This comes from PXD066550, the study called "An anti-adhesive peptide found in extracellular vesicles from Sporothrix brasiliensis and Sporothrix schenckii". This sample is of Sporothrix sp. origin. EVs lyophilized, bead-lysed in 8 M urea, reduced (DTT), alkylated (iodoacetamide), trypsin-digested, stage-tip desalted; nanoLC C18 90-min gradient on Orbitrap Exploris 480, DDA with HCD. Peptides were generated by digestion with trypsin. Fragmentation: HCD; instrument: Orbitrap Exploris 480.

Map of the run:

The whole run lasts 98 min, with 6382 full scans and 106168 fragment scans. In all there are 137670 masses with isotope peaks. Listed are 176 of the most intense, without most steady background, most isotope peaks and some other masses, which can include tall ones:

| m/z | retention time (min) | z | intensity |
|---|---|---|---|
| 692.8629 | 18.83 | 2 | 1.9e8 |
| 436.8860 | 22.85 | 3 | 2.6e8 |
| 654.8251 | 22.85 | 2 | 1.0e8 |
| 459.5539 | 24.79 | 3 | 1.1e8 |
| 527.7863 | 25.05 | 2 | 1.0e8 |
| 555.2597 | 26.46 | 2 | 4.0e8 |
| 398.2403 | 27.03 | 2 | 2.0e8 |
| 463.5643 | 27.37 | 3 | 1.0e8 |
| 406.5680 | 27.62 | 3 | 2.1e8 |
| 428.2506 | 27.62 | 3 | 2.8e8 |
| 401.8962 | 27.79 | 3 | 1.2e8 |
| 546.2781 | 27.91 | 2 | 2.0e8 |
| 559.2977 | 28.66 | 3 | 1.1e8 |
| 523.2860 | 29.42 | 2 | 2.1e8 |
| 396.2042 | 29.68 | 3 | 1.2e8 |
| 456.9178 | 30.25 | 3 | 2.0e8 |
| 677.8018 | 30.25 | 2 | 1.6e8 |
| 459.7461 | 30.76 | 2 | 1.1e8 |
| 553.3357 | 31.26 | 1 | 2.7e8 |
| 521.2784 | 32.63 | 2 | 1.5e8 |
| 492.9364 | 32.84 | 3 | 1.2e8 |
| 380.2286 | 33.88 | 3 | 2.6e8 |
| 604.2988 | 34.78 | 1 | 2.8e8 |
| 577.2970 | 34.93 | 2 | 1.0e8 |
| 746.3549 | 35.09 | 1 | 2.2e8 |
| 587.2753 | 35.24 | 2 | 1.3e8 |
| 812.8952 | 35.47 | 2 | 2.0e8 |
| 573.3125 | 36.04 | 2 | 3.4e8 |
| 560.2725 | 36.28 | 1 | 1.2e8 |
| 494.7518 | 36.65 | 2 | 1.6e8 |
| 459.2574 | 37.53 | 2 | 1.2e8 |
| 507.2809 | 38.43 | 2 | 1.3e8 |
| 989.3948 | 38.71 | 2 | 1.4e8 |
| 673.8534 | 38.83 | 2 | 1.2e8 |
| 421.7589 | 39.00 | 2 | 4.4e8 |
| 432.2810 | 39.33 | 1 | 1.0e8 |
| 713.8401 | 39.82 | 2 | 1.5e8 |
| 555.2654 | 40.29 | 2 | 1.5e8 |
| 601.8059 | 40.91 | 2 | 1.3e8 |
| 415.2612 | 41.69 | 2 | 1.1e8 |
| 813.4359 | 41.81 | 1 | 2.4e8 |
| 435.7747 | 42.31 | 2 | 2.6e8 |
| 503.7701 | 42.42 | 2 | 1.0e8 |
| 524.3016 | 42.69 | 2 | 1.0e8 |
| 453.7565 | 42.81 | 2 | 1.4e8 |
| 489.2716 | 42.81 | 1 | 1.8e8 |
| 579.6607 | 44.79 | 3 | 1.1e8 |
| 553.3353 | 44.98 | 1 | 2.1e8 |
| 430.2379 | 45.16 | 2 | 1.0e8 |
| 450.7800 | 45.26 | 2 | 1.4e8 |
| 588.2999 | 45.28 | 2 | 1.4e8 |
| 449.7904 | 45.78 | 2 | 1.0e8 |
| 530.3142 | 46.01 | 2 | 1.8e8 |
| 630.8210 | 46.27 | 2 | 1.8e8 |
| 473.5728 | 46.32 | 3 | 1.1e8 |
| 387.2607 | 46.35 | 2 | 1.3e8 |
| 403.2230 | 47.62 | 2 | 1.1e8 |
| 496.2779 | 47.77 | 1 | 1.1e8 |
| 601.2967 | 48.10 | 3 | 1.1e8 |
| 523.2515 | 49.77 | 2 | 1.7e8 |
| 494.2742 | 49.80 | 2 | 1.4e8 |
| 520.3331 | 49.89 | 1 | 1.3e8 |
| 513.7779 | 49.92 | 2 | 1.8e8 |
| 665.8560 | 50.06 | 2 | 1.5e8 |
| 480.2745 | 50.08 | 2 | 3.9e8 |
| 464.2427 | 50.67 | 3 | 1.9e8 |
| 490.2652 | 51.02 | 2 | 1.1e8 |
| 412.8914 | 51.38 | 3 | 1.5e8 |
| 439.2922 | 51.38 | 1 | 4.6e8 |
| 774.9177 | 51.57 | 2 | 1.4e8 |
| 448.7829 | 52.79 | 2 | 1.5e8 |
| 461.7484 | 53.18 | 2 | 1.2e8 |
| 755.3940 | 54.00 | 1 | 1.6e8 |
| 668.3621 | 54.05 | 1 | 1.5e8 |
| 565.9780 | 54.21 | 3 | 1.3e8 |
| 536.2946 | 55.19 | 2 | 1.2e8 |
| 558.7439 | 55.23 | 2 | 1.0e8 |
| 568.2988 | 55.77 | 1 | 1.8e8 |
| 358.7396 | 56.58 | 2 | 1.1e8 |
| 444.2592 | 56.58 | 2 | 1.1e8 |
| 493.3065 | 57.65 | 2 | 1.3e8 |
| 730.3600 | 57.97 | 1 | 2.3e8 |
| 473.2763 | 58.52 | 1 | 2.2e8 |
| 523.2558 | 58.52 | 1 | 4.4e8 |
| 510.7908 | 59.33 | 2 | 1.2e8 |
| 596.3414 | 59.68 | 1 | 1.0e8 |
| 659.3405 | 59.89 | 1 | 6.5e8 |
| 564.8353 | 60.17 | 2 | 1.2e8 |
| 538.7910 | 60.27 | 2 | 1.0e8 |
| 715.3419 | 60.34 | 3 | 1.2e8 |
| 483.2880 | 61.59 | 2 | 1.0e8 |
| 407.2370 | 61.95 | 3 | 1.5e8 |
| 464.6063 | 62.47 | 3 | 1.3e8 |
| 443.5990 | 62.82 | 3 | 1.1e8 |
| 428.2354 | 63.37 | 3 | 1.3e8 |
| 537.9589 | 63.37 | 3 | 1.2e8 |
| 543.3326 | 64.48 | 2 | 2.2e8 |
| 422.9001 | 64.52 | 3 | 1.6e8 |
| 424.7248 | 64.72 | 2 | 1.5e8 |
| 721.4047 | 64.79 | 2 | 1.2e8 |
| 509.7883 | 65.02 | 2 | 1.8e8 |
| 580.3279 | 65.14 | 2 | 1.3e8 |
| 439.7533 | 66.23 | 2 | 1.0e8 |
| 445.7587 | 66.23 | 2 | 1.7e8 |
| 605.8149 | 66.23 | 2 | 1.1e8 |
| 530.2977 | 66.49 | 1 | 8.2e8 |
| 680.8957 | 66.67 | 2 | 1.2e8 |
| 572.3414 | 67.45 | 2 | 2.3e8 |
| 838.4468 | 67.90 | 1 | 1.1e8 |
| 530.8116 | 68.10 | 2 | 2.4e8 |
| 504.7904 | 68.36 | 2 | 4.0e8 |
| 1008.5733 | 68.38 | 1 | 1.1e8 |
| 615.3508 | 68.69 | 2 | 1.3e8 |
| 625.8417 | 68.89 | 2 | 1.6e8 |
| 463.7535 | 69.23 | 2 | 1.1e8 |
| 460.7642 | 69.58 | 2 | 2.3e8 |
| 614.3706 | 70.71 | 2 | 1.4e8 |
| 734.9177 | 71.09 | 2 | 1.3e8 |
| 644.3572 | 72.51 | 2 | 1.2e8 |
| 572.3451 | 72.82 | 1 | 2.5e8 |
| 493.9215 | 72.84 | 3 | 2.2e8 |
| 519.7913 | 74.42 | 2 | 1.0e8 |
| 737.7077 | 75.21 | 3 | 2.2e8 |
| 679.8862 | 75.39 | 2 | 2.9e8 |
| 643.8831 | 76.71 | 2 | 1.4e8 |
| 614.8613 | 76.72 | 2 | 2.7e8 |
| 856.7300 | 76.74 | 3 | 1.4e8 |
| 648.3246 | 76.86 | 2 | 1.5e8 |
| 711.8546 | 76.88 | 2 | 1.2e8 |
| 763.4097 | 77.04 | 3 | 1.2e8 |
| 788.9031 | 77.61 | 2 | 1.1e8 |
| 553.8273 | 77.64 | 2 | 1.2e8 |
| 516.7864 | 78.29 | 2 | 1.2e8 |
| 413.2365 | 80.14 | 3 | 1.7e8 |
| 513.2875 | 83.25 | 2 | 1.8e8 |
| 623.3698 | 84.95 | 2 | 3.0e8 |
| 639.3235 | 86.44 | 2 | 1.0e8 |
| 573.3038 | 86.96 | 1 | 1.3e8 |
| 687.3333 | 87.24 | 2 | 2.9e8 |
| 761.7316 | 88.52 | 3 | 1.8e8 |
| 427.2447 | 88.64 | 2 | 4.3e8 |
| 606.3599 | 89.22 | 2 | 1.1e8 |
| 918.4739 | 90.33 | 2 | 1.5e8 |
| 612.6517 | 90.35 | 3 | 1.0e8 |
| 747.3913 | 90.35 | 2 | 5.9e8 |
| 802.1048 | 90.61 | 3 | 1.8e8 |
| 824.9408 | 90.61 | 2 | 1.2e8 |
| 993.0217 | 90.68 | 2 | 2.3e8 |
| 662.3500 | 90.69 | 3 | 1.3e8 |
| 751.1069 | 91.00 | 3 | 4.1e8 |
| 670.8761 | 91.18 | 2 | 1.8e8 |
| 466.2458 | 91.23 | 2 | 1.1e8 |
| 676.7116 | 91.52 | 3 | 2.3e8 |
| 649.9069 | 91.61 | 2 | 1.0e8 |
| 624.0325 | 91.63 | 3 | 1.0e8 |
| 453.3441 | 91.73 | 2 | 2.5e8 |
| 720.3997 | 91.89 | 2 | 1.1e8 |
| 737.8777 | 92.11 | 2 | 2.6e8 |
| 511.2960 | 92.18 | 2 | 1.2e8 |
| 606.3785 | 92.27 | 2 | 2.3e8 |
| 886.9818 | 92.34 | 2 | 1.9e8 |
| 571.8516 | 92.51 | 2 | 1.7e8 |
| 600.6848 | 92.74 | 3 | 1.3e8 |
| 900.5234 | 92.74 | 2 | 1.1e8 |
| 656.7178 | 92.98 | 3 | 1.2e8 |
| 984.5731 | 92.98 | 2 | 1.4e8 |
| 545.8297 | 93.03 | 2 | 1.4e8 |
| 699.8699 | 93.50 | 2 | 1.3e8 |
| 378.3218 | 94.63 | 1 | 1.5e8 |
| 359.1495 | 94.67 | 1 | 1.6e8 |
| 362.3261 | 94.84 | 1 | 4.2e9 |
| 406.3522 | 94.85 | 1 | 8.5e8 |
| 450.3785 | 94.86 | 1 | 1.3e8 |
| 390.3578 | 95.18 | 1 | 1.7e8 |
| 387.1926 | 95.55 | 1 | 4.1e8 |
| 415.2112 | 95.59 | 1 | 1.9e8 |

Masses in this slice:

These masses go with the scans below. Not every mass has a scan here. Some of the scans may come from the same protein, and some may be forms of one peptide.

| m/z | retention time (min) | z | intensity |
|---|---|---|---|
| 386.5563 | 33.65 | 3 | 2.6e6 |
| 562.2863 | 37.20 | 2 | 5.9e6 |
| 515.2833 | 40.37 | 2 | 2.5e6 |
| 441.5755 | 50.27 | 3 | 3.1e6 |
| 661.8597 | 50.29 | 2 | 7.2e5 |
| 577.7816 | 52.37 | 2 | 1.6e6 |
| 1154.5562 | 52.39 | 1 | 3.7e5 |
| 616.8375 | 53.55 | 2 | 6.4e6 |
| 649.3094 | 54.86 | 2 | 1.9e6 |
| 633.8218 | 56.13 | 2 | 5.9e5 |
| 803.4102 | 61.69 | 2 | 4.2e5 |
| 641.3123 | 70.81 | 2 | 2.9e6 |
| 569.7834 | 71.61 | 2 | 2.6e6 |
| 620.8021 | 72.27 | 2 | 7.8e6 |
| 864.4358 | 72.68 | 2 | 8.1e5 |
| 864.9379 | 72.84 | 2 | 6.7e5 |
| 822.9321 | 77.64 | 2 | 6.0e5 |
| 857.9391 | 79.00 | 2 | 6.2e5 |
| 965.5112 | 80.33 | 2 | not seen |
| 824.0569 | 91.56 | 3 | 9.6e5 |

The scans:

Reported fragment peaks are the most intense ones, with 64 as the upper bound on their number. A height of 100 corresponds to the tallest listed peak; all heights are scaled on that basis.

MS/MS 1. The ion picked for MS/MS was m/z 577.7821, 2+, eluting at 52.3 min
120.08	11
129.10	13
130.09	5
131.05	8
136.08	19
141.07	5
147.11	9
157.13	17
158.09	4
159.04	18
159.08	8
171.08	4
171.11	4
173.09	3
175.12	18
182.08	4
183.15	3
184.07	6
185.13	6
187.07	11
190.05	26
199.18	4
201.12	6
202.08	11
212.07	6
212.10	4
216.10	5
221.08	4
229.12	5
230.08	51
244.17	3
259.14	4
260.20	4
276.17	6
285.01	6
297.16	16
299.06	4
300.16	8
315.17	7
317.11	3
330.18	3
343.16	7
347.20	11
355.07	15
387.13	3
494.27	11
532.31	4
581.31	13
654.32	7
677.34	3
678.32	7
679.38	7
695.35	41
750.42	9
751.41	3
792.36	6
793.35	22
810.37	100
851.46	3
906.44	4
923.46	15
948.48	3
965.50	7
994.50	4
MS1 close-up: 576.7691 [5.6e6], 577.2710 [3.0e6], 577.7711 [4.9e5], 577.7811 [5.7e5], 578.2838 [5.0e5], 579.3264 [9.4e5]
Candidates:
1. (+42.01)-M(+15.99)NTAFNSALK [90%]
Protein: Protein transport protein BOS1 (BOS1, A0ABP0D6U5, Sporothrix epigloea)
Fragment assignments: [(120.08, "immonium F"), (129.10, "y1-H2O"), (130.09, "y1-NH3"), (147.11, "y1"), (190.05, "b1"), (260.20, "y2"), (387.13, "b3-H2O"), (532.31, "y5"), (679.38, "y6"), (750.42, "y7"), (851.46, "y8"), (948.48, "y9-NH3"), (965.50, "y9")]

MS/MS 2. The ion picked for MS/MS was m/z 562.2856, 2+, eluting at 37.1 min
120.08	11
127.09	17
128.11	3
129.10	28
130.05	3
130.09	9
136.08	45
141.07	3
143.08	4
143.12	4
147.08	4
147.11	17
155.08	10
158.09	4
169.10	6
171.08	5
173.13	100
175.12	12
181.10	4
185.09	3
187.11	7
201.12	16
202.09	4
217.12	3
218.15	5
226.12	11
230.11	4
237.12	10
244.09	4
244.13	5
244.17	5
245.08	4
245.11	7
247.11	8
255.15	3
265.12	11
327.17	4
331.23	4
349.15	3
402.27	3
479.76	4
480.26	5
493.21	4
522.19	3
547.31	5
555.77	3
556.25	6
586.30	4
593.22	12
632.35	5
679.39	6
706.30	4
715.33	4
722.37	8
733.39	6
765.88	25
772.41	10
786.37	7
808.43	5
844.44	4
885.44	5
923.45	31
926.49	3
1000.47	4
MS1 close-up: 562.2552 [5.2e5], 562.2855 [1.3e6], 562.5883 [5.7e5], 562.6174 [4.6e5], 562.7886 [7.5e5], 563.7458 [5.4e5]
Candidates:
1. TVDEYNALAK [99%]
Protein: Protein transport protein BOS1 (BOS1, A0ABP0D6U5, Sporothrix epigloea)
Fragment assignments: [(129.10, "y1-H2O"), (130.09, "y1-NH3"), (136.08, "immonium Y"), (147.11, "y1"), (173.13, "a2"), (201.12, "b2"), (218.15, "y2"), (245.08, "int DE"), (331.23, "y3"), (349.15, "int YNA"), (402.27, "y4"), (522.19, "int DEYN"), (679.39, "y6"), (808.43, "y7"), (923.45, "y8")]

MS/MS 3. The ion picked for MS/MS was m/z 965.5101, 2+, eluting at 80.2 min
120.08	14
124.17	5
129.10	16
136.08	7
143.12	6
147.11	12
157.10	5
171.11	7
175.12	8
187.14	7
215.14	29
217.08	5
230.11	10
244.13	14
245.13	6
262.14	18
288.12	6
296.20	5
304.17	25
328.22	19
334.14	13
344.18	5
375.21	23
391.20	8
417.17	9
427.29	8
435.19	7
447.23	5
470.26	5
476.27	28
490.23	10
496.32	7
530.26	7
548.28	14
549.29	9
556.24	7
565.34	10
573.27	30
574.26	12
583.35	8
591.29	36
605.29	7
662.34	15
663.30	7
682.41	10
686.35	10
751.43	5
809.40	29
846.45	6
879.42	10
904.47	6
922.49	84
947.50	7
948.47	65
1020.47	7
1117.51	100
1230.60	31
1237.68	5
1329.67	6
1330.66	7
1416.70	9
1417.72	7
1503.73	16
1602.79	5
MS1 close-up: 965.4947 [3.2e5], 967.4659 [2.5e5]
Candidates:
1. TLIVSSVLPGAATDVEDSR [98%]
Protein: SWI/SNF chromatin-remodeling complex subunit (SNF5, A0ABP0DI38, Sporothrix epigloea)
Fragment assignments: [(175.12, "y1"), (187.14, "a2"), (215.14, "b2"), (244.13, "int AAT"), (288.12, "int ATD"), (328.22, "b3"), (427.29, "b4"), (496.32, "b5-H2O"), (583.35, "b6-H2O"), (605.29, "y5"), (682.41, "b7-H2O"), (1020.47, "y10"), (1117.51, "y11"), (1230.60, "y12"), (1329.67, "y13"), (1416.70, "y14"), (1503.73, "y15"), (1602.79, "y16")]

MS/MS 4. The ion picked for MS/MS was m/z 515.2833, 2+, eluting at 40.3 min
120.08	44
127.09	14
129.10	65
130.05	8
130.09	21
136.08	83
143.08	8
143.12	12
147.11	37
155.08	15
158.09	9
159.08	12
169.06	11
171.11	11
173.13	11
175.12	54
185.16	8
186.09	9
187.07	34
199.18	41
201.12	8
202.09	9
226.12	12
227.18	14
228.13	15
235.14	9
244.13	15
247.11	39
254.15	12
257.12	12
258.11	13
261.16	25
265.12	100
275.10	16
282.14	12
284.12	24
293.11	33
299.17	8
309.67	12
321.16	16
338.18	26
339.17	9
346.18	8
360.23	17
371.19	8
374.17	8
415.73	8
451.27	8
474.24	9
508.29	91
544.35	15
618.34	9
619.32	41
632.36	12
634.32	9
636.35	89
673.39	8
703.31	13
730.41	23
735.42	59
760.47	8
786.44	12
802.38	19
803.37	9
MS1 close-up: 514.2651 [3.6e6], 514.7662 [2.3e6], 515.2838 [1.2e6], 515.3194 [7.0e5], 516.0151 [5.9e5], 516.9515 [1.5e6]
Candidates:
1. EGLGEAIVNK [99%]
Protein: Chorismate mutase (ARO7, A0ABP0C9A2, Sporothrix eucalyptigena)
Fragment assignments: [(129.10, "y1-H2O"), (130.09, "y1-NH3"), (147.11, "y1"), (159.08, "a2"), (169.06, "b2-H2O"), (187.07, "b2"), (244.13, "y2-NH3"), (261.16, "y2"), (282.14, "b3-H2O"), (339.17, "b4-H2O"), (360.23, "y3"), (544.35, "y5"), (673.39, "y6"), (730.41, "y7")]

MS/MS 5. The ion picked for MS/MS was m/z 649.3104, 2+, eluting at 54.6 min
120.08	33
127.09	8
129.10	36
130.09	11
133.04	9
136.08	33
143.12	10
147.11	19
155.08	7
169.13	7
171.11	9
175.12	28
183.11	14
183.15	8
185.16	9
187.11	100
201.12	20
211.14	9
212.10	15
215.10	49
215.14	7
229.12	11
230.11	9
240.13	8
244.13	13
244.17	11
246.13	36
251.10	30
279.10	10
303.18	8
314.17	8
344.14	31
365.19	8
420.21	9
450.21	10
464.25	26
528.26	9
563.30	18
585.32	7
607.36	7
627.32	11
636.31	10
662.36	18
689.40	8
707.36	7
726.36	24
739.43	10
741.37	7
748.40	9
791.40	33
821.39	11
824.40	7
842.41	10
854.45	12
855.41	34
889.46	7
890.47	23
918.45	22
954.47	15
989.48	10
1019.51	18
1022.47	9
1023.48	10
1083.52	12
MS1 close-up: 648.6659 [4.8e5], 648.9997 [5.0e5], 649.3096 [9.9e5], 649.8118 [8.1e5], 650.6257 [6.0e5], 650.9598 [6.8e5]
Candidates:
1. DVEVEYLM(+15.99)QR [99%]
Protein: Chorismate mutase (ARO7, A0ABP0C9A2, Sporothrix eucalyptigena)
Fragment assignments: [(136.08, "immonium Y"), (175.12, "y1"), (187.11, "a2"), (215.10, "b2"), (303.18, "y2"), (344.14, "b3"), (450.21, "y3"), (563.30, "y4"), (662.36, "y5-CH4SO"), (726.36, "y5"), (791.40, "y6-CH4SO"), (855.41, "y6"), (890.47, "y7-CH4SO"), (954.47, "y7"), (1019.51, "y8-CH4SO"), (1083.52, "y8")]

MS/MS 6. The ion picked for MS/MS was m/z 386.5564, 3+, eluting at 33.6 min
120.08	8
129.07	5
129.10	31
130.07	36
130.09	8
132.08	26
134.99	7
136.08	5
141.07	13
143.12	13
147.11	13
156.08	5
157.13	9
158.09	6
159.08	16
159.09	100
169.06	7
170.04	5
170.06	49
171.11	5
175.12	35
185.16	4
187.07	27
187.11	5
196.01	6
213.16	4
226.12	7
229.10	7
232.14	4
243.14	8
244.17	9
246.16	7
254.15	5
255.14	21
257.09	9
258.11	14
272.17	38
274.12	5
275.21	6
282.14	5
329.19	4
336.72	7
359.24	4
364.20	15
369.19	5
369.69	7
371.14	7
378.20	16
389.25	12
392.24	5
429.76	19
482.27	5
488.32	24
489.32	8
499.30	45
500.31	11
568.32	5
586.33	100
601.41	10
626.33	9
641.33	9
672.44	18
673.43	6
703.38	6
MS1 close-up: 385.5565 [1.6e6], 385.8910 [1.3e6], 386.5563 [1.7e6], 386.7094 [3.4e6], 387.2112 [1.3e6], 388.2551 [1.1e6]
Relative to scan 4, this peptide measures about 128.10 Da heavier. Recurring here: that scan's b2 and y1. Moved by the same mass: scan 4's y2 to 389.25 (y3 here), y3 to 488.32 (y4 here), y5 to 672.44 (y6 here).
Candidates:
1. EGLGEAIVNKK [99%]
Protein: Chorismate mutase (ARO7, A0ABP0C9A2, Sporothrix eucalyptigena)
Fragment assignments: [(129.10, "y1-H2O"), (130.09, "y1-NH3"), (147.11, "y1"), (159.08, "a2"), (169.06, "b2-H2O"), (187.07, "b2"), (275.21, "y2"), (282.14, "b3-H2O"), (336.72, "y6++"), (389.25, "y3"), (392.24, "y7-H2O++"), (429.76, "y8++"), (488.32, "y4"), (601.41, "y5"), (672.44, "y6")]

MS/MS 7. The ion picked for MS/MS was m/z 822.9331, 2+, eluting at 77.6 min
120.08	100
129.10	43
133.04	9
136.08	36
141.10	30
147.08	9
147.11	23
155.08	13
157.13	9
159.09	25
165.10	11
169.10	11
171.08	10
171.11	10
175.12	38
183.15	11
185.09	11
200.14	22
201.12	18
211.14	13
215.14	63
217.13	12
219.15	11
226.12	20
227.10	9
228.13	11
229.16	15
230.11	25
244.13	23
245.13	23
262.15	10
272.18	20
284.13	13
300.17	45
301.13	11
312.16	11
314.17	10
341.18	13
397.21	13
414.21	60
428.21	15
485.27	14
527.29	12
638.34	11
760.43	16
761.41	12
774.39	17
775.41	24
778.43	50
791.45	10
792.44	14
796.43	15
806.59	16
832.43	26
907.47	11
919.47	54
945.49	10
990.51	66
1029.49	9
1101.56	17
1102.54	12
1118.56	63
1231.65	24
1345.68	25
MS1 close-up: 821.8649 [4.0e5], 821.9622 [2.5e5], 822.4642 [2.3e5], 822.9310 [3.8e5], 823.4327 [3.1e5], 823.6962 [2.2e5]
Candidates:
1. LWNIQASGPSMVVSR [99%]
Protein: rRNA-processing protein (PWP1, A0ABP0CXG4, Sporothrix eucalyptigena)
Fragment assignments: [(159.09, "immonium W"), (175.12, "y1"), (262.15, "y2"), (272.18, "a2"), (300.17, "b2"), (414.21, "b3"), (527.29, "b4"), (638.34, "b5-NH3"), (775.41, "y7"), (832.43, "y8"), (919.47, "y9"), (990.51, "y10"), (1101.56, "y11-NH3"), (1118.56, "y11"), (1231.65, "y12"), (1345.68, "y13")]

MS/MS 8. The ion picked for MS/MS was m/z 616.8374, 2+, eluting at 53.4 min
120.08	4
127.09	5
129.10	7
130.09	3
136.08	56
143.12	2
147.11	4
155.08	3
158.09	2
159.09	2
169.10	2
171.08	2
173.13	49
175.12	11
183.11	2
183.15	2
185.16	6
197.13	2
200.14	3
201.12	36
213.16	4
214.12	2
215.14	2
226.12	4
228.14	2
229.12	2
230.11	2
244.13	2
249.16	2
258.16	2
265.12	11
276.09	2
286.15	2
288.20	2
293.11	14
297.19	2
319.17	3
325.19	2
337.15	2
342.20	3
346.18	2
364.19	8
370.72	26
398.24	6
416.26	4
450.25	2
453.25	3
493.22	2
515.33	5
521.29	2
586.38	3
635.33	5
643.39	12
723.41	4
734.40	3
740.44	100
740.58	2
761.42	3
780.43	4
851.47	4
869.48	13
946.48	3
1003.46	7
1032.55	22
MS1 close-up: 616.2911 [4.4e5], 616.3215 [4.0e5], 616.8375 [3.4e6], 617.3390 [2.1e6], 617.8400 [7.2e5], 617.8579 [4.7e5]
Candidates:
1. SIYEPGAVQIR [99%]
Protein: Chorismate mutase (ARO7, A0ABP0C9A2, Sporothrix eucalyptigena)
Fragment assignments: [(127.09, "int PG-CO"), (136.08, "immonium Y"), (155.08, "int PG"), (158.09, "y1-NH3"), (173.13, "a2"), (175.12, "y1"), (183.11, "b2-H2O"), (200.14, "int VQ-CO"), (201.12, "b2"), (226.12, "int PGA"), (228.14, "int VQ"), (265.12, "int YE-CO"), (288.20, "y2"), (293.11, "int YE"), (325.19, "int PGAV"), (346.18, "b3-H2O"), (364.19, "b3"), (370.72, "y7++"), (416.26, "y3"), (453.25, "int PGAVQ"), (515.33, "y4"), (643.39, "y6"), (723.41, "y7-NH3"), (740.44, "y7"), (851.47, "y8-H2O"), (869.48, "y8"), (1032.55, "y9")]

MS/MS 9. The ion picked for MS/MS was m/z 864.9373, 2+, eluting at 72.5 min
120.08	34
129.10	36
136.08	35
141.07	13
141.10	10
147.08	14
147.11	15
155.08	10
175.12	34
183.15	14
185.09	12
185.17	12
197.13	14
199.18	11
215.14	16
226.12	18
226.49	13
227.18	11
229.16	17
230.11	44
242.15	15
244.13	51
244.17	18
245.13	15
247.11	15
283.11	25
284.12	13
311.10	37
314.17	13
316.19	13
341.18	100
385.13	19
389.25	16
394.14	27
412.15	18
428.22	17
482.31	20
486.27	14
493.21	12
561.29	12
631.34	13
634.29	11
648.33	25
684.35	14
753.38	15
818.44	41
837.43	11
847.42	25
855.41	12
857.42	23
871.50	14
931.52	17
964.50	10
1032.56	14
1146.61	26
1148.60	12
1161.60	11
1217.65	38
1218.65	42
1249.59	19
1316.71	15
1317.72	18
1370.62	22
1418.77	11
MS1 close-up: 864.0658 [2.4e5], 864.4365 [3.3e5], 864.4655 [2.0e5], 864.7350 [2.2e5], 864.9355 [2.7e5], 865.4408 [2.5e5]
Candidates:
1. M(+15.99)YTVANTLGISGDTIR picked at isotope +1 [99%]
Protein: Protein transport protein BOS1 (BOS1, A0ABP0D6U5, Sporothrix epigloea)
Fragment assignments: [(136.08, "immonium Y"), (175.12, "y1"), (247.11, "b2-CH4SO"), (283.11, "a2"), (311.10, "b2"), (389.25, "y3"), (394.14, "b3-H2O"), (412.15, "b3"), (486.27, "y4-H2O"), (493.21, "b4-H2O"), (648.33, "y6"), (818.44, "y8"), (931.52, "y9"), (1032.56, "y10"), (1146.61, "y11"), (1217.65, "y12"), (1218.65, "y12 isotope"), (1316.71, "y13"), (1317.72, "y13 isotope")]

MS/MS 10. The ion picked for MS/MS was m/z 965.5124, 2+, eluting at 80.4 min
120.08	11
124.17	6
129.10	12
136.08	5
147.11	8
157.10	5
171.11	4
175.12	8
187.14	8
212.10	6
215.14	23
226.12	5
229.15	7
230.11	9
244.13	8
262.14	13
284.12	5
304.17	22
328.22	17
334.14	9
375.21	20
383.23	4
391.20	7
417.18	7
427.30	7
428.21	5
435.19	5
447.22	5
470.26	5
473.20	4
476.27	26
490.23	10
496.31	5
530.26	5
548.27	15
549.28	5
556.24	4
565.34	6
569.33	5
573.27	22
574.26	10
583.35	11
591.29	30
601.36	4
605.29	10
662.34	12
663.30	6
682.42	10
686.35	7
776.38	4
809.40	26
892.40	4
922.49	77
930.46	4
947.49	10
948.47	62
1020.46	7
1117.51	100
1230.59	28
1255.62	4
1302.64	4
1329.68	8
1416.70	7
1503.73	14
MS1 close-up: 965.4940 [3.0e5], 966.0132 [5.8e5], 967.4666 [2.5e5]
The same precursor as scan 3 and at about the same time. Shared peaks include scan 3's y1, y5, y10, y11, y12, y13, y14 and y15.
Candidates:
1. TLIVSSVLPGAATDVEDSR [98%]
Protein: SWI/SNF chromatin-remodeling complex subunit (SNF5, A0ABP0DI38, Sporothrix epigloea)
Fragment assignments: [(175.12, "y1"), (187.14, "a2"), (215.14, "b2"), (226.12, "int PGA"), (244.13, "int AAT"), (328.22, "b3"), (427.30, "b4"), (496.31, "b5-H2O"), (583.35, "b6-H2O"), (601.36, "b6"), (605.29, "y5"), (682.42, "b7-H2O"), (892.40, "y8"), (1020.46, "y10"), (1117.51, "y11"), (1230.59, "y12"), (1329.68, "y13"), (1416.70, "y14"), (1503.73, "y15")]

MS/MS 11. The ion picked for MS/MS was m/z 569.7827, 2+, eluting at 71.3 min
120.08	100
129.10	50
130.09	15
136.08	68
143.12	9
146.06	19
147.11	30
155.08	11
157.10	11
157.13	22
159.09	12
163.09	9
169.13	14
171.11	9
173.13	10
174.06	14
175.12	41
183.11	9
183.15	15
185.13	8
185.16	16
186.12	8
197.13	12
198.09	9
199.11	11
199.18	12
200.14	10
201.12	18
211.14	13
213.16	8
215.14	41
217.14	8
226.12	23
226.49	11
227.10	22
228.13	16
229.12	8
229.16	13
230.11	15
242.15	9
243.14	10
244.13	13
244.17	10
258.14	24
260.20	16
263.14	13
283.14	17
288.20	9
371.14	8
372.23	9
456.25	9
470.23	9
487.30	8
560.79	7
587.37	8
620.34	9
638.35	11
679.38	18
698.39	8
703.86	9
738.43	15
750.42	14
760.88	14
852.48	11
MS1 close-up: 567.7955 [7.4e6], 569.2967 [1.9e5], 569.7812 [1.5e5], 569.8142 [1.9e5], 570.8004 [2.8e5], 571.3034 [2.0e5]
Against scan 1, the neutral mass is about 16.00 Da lighter. Shared peaks include scan 1's y1, y2, y6 and y7. Moved by the same mass: scan 1's b1 to 174.06.
Candidates:
1. (+42.01)-MNTAFNSALK [99%]
Protein: Protein transport protein BOS1 (BOS1, A0ABP0D6U5, Sporothrix epigloea)
Fragment assignments: [(120.08, "immonium F"), (129.10, "y1-H2O"), (130.09, "y1-NH3"), (146.06, "a1"), (147.11, "y1"), (174.06, "b1"), (258.14, "y5-NH3++"), (260.20, "y2"), (371.14, "b3-H2O"), (679.38, "y6"), (750.42, "y7")]

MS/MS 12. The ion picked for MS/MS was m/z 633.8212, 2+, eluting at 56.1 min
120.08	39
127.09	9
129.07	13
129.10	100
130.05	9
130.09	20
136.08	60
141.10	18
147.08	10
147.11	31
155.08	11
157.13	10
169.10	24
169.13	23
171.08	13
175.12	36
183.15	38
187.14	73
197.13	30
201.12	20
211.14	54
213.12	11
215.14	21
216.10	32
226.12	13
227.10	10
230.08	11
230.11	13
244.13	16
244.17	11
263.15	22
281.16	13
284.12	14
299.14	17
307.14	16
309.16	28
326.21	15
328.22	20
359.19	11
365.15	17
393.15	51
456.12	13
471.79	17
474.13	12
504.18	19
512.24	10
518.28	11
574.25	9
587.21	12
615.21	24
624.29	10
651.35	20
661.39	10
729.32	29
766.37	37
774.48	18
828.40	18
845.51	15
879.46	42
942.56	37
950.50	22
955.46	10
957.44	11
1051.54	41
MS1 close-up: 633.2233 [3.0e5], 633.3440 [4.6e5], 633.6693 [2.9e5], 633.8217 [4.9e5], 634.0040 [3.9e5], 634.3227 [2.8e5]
Candidates:
1. TNTALDEYIAR [99%]
Protein: Protein transport protein BOS1 (BOS1, A0ABP0D6U5, Sporothrix epigloea)
Fragment assignments: [(136.08, "immonium Y"), (175.12, "y1"), (216.10, "b2"), (299.14, "b3-H2O"), (651.35, "y5"), (766.37, "y6"), (879.46, "y7"), (950.50, "y8"), (1051.54, "y9")]

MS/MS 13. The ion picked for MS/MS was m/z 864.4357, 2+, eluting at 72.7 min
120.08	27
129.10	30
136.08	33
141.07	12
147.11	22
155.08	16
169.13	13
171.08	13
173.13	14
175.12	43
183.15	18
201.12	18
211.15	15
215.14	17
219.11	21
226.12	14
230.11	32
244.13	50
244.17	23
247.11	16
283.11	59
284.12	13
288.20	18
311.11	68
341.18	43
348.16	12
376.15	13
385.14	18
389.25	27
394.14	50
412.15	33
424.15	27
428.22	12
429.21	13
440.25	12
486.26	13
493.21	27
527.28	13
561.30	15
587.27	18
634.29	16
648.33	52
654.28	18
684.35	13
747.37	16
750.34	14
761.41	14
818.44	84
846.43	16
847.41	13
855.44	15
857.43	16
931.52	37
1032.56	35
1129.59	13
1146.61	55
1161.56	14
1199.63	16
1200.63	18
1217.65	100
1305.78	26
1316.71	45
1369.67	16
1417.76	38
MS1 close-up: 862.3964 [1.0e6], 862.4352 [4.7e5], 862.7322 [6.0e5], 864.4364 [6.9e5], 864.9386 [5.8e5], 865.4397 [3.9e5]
Candidates:
1. M(+15.99)YTVANTLGISGDTIR [99%]
Protein: Protein transport protein BOS1 (BOS1, A0ABP0D6U5, Sporothrix epigloea)
Fragment assignments: [(136.08, "immonium Y"), (173.13, "int TV-CO"), (175.12, "y1"), (201.12, "int TV"), (215.14, "int TL"), (247.11, "b2-CH4SO"), (283.11, "a2"), (288.20, "y2"), (311.11, "b2"), (348.16, "b3-CH4SO"), (389.25, "y3"), (394.14, "b3-H2O"), (412.15, "b3"), (486.26, "y4-H2O"), (493.21, "b4-H2O"), (561.30, "y5"), (648.33, "y6"), (761.41, "y7"), (818.44, "y8"), (931.52, "y9"), (1032.56, "y10"), (1129.59, "y11-NH3"), (1146.61, "y11"), (1199.63, "y12-H2O"), (1200.63, "y12-NH3"), (1217.65, "y12"), (1316.71, "y13"), (1417.76, "y14")]

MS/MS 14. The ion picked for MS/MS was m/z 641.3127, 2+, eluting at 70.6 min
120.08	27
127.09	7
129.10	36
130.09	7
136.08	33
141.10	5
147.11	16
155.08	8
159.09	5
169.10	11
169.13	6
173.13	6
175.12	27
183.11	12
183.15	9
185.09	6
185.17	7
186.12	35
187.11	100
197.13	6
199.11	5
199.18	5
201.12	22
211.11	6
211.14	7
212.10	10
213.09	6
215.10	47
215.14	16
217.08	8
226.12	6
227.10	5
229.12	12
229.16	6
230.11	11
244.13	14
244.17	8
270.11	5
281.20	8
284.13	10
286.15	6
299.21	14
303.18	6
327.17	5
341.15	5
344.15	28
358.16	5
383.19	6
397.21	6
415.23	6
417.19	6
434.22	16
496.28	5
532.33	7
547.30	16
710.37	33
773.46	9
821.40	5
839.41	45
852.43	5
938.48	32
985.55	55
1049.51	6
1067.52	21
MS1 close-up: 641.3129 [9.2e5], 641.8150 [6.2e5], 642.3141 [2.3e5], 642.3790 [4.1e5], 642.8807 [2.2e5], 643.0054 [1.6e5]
Relative to scan 5, the neutral mass is about 16.00 Da lighter. Shared peaks include scan 5's b2, b3, y1 and y2. Shifted by that mass: that scan's y3 to 434.22, y4 to 547.30, y5 to 710.37, y6 to 839.41, y7 to 938.48.
Candidates:
1. DVEVEYLMQR [99%]
Protein: Chorismate mutase (ARO7, A0ABP0C9A2, Sporothrix eucalyptigena)
Fragment assignments: [(136.08, "immonium Y"), (175.12, "y1"), (187.11, "a2"), (201.12, "int VE-CO"), (211.11, "int VE-H2O"), (215.10, "b2"), (229.12, "int VE"), (286.15, "y2-NH3"), (303.18, "y2"), (344.15, "b3"), (358.16, "int EVE"), (417.19, "y3-NH3"), (434.22, "y3"), (547.30, "y4"), (710.37, "y5"), (821.40, "y6-H2O"), (839.41, "y6"), (938.48, "y7"), (1049.51, "y8-H2O"), (1067.52, "y8")]

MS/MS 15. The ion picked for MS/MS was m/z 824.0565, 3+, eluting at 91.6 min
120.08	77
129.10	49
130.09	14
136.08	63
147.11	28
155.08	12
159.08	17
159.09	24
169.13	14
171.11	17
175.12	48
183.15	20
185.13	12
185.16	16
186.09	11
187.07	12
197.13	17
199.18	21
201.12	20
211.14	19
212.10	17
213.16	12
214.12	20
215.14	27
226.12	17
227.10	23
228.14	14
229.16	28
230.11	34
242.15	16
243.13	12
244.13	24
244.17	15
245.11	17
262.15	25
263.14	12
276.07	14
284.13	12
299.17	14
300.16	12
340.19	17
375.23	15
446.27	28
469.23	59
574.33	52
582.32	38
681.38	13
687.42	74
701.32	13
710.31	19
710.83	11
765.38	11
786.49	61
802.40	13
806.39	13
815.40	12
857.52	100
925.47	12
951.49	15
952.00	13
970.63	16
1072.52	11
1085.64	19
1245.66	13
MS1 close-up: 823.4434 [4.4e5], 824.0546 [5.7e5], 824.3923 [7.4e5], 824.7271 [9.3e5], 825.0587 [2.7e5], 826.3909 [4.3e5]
Candidates:
1. GETQENYGSSATC(+57.02)DIAVLQALSR [99%]
Protein: Chorismate mutase (ARO7, A0ABP0C9A2, Sporothrix eucalyptigena)
Fragment assignments: [(136.08, "immonium Y"), (159.08, "a2"), (175.12, "y1"), (187.07, "b2"), (262.15, "y2"), (300.16, "int DIA"), (375.23, "y3"), (446.27, "y4"), (574.33, "y5"), (687.42, "y6"), (786.49, "y7"), (857.52, "y8"), (1085.64, "y10"), (1245.66, "y11")]

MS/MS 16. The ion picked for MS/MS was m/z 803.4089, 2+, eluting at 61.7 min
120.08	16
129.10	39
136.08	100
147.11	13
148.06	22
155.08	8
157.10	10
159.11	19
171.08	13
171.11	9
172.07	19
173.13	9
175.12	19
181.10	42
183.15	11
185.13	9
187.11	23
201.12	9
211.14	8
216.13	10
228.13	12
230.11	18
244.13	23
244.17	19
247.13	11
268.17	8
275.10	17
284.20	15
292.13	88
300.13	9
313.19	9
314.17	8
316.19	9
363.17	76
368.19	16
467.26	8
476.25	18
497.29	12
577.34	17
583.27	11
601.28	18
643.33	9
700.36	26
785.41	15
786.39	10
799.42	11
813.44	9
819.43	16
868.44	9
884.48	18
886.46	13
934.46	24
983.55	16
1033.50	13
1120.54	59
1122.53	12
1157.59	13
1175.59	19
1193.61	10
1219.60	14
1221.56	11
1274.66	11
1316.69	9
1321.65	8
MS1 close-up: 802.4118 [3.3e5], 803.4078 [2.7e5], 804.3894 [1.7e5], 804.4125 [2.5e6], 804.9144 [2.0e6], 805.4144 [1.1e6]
Candidates:
1. GNLTVWDTSTNAAVR picked at isotope +1 [90%]
Protein: rRNA-processing protein (PWP1, A0ABP0CXG4, Sporothrix eucalyptigena)
Fragment assignments: [(172.07, "b2"), (175.12, "y1"), (368.19, "b4-H2O"), (467.26, "b5-H2O"), (786.39, "b7"), (819.43, "y8"), (934.46, "y9"), (1120.54, "y10"), (1219.60, "y11")]

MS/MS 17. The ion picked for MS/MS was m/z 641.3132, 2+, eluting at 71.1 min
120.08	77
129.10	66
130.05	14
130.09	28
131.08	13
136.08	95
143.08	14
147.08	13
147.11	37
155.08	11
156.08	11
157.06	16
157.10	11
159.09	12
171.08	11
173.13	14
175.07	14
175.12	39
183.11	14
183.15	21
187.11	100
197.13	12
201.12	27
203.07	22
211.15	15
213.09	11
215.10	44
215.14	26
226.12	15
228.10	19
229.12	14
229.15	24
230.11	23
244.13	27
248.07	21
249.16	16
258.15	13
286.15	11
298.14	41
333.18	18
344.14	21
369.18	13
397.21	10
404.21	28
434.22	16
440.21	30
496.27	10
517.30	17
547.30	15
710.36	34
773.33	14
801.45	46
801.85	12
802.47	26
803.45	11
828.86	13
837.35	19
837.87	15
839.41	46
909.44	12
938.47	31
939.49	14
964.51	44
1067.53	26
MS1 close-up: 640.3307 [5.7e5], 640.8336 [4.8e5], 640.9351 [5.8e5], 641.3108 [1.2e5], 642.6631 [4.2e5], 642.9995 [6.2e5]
The same precursor as scan 14. Recurring here: scan 14's b3, y1, y3, y4, y5, y6, y7 and y8.
Candidates:
1. DVEVEYLMQR [99%]
Protein: Chorismate mutase (ARO7, A0ABP0C9A2, Sporothrix eucalyptigena)
Fragment assignments: [(136.08, "immonium Y"), (175.12, "y1"), (187.11, "a2"), (215.10, "b2"), (286.15, "y2-NH3"), (344.14, "b3"), (434.22, "y3"), (547.30, "y4"), (710.36, "y5"), (839.41, "y6"), (938.47, "y7"), (1067.53, "y8")]

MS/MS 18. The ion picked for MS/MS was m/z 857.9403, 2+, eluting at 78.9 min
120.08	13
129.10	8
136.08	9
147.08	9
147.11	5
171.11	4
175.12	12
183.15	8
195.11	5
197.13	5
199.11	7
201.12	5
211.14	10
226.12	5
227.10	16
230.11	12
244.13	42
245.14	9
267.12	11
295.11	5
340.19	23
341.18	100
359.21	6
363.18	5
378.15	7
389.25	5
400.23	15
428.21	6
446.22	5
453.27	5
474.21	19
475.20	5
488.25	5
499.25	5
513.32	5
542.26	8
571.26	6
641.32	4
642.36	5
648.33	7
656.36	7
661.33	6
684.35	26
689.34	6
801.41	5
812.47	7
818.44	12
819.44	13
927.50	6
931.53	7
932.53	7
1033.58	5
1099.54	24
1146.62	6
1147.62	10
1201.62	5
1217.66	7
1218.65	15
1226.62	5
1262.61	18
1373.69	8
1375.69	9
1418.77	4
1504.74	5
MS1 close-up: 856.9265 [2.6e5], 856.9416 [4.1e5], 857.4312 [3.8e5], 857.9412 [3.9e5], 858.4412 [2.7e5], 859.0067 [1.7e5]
Candidates:
1. MYTVANTLGISGDTIR picked at isotope +3 [45%]
2. MYTVAN(+0.98)TLGISGDTIR picked at isotope +2 [45%]
Either deamidation, or the instrument picked a heavier isotope.
Protein: Protein transport protein BOS1 (BOS1, A0ABP0D6U5, Sporothrix epigloea)
Fragment assignments under the best match: [(136.08, "immonium Y"), (175.12, "y1"), (267.12, "a2"), (295.11, "b2"), (378.15, "b3-H2O"), (389.25, "y3"), (648.33, "y6"), (801.41, "y8-NH3"), (818.44, "y8"), (819.44, "y8 isotope"), (931.53, "y9"), (1146.62, "y11"), (1147.62, "y11 isotope"), (1217.66, "y12")]

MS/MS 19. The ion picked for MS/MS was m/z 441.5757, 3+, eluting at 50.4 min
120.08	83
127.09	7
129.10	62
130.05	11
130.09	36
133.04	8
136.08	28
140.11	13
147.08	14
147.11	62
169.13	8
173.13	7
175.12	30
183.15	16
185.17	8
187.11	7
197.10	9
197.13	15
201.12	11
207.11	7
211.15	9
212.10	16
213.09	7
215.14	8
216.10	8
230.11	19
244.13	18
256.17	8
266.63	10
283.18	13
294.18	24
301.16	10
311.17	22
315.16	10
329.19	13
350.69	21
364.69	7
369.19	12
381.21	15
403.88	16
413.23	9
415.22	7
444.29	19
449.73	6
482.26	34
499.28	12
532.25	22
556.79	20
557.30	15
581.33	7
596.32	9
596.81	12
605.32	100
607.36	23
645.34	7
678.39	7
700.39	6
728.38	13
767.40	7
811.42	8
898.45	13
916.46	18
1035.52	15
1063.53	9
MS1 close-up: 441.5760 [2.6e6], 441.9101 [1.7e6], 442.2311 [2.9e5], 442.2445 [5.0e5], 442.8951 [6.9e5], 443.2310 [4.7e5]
Candidates:
1. LPDRYPVTSFK [99%]
Protein: alpha-1,2-Mannosidase (SEUCBS140593_001481, A0ABP0AYM5, Sporothrix eucalyptigena)
Fragment assignments: [(120.08, "immonium F"), (129.10, "y1-H2O"), (130.09, "y1-NH3"), (136.08, "immonium Y"), (147.11, "y1"), (169.13, "int PV-CO"), (173.13, "int VT-CO"), (183.15, "a2"), (197.13, "int PV"), (201.12, "int VT"), (211.15, "b2"), (213.09, "int PD"), (294.18, "y2"), (369.19, "int PDR"), (381.21, "y3"), (403.88, "y10+++"), (482.26, "y4"), (499.28, "y8++"), (532.25, "int PDRY"), (556.79, "y9++"), (581.33, "y5"), (596.32, "y10-H2O++"), (596.81, "y10-NH3++"), (605.32, "y10++"), (645.34, "b5"), (678.39, "y6"), (728.38, "int PDRYPV")]

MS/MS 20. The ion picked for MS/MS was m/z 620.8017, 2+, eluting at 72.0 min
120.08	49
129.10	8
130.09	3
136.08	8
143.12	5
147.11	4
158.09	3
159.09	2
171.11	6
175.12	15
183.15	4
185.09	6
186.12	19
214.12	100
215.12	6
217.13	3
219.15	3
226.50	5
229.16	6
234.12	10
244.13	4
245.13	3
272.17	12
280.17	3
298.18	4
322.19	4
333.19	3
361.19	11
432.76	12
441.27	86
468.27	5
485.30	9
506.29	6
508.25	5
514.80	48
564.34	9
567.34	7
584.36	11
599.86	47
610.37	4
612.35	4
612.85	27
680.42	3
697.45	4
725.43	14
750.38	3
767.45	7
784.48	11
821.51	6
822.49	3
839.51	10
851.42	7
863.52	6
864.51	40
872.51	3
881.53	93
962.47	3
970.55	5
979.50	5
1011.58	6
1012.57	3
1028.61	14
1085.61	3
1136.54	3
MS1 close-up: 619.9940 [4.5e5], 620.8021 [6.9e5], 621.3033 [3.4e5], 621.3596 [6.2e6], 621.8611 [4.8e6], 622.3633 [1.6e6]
Candidates:
1. NFQTELGEFR [90%]
Protein: Protein transport protein BOS1 (BOS1, A0ABP0D6U5, Sporothrix epigloea)
Fragment assignments: [(120.08, "immonium F"), (158.09, "y1-NH3"), (175.12, "y1"), (234.12, "a2"), (322.19, "y2"), (508.25, "y4"), (750.38, "y6"), (851.42, "y7"), (962.47, "y8-NH3"), (979.50, "y8")]

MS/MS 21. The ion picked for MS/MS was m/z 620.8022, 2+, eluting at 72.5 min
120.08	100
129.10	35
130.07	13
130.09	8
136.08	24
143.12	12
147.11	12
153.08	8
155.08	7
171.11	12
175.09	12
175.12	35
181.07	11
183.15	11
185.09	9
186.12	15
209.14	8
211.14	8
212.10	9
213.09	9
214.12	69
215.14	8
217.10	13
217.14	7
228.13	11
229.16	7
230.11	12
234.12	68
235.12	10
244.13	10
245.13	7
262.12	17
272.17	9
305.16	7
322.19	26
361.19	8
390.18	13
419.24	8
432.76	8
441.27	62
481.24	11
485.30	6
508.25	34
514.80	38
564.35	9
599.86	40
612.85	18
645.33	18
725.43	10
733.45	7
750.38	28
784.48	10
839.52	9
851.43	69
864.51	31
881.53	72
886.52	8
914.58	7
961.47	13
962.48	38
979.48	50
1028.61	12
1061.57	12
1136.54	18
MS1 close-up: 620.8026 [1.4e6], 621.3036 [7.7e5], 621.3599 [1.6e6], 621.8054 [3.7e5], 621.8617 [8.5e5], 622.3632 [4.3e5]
Same precursor as scan 20. Recurring here: scan 20's y1, y2, y4, y6, y7 and y8.
Candidates:
1. NFQTELGEFR [99%]
Protein: Protein transport protein BOS1 (BOS1, A0ABP0D6U5, Sporothrix epigloea)
Fragment assignments: [(120.08, "immonium F"), (175.12, "y1"), (234.12, "a2"), (262.12, "b2"), (305.16, "y2-NH3"), (322.19, "y2"), (390.18, "b3"), (481.24, "y8-H2O++"), (508.25, "y4"), (750.38, "y6"), (851.43, "y7"), (961.47, "y8-H2O"), (979.48, "y8")]

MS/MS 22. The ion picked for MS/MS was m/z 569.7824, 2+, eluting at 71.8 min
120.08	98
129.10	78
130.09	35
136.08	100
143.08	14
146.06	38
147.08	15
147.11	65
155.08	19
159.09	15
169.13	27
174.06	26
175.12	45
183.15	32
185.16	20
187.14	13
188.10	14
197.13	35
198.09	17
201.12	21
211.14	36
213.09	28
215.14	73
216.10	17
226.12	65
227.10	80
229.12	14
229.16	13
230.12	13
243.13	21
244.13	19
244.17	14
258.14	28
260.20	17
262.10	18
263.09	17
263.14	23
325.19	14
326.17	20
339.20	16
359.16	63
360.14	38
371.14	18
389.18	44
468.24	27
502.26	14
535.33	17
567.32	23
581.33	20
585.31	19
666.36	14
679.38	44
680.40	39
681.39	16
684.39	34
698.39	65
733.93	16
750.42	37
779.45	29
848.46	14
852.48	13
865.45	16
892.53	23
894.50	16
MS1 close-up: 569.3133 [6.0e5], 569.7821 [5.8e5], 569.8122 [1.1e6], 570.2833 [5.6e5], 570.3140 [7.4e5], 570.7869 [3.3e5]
The same precursor as scan 11. Shared peaks include scan 11's b1, y1, y2, y6 and y7.
Candidates:
1. (+42.01)-MNTAFNSALK [99%]
Protein: Protein transport protein BOS1 (BOS1, A0ABP0D6U5, Sporothrix epigloea)
Fragment assignments: [(120.08, "immonium F"), (129.10, "y1-H2O"), (130.09, "y1-NH3"), (146.06, "a1"), (147.11, "y1"), (174.06, "b1"), (258.14, "y5-NH3++"), (260.20, "y2"), (371.14, "b3-H2O"), (679.38, "y6"), (750.42, "y7")]

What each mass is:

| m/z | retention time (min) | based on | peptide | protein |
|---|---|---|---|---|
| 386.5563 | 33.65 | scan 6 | EGLGEAIVNKK | ARO7 |
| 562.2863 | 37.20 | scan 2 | TVDEYNALAK | BOS1 |
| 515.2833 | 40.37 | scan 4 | EGLGEAIVNK | ARO7 |
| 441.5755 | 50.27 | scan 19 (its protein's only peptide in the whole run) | LPDRYPVTSFK | alpha-1,2-Mannosidase (A0ABP0AYM5) (rests on one peptide) |
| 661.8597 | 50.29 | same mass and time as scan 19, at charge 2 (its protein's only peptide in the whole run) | LPDRYPVTSFK | alpha-1,2-Mannosidase (A0ABP0AYM5) (rests on one peptide) |
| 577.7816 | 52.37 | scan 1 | (+42.01)-M(+15.99)NTAFNSALK | BOS1 |
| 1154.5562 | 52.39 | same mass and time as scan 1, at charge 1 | (+42.01)-M(+15.99)NTAFNSALK | BOS1 |
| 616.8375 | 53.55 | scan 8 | SIYEPGAVQIR | ARO7 |
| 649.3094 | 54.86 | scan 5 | DVEVEYLM(+15.99)QR | ARO7 |
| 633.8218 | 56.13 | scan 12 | TNTALDEYIAR | BOS1 |
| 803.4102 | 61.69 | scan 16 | GNLTVWDTSTNAAVR picked at isotope +1 | PWP1 |
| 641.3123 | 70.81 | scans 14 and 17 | DVEVEYLMQR | ARO7 |
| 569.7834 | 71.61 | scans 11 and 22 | (+42.01)-MNTAFNSALK | BOS1 |
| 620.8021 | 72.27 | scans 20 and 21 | NFQTELGEFR | BOS1 |
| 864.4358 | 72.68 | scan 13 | M(+15.99)YTVANTLGISGDTIR | BOS1 |
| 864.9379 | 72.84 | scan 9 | M(+15.99)YTVANTLGISGDTIR picked at isotope +1 | BOS1 |
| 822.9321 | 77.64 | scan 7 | LWNIQASGPSMVVSR | PWP1 |
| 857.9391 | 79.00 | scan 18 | MYTVANTLGISGDTIR picked at isotope +3 (uncertain) | BOS1 |
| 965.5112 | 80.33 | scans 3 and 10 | TLIVSSVLPGAATDVEDSR | SNF5 |
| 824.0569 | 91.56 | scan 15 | GETQENYGSSATC(+57.02)DIAVLQALSR | ARO7 |

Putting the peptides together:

- Scans 1, 2, 9, 11, 12, 13, 18, 20, 21 and 22: 5 peptides of Protein transport protein BOS1 (BOS1, A0ABP0D6U5, Sporothrix epigloea). These scans cover residues 1-10, 62-71, 88-97, 176-186 and 208-223 of its 255 residues.
- Scans 4, 5, 6, 8, 14, 15 and 17: 5 peptides of Chorismate mutase (ARO7, A0ABP0C9A2, Sporothrix eucalyptigena). These scans cover residues 45-55, 159-181, 211-221 and 275-284 of its 330 residues.
- Scans 7 and 16: 2 peptides of rRNA-processing protein (PWP1, A0ABP0CXG4, Sporothrix eucalyptigena). These scans cover residues 451-465 and 494-508 of its 569 residues.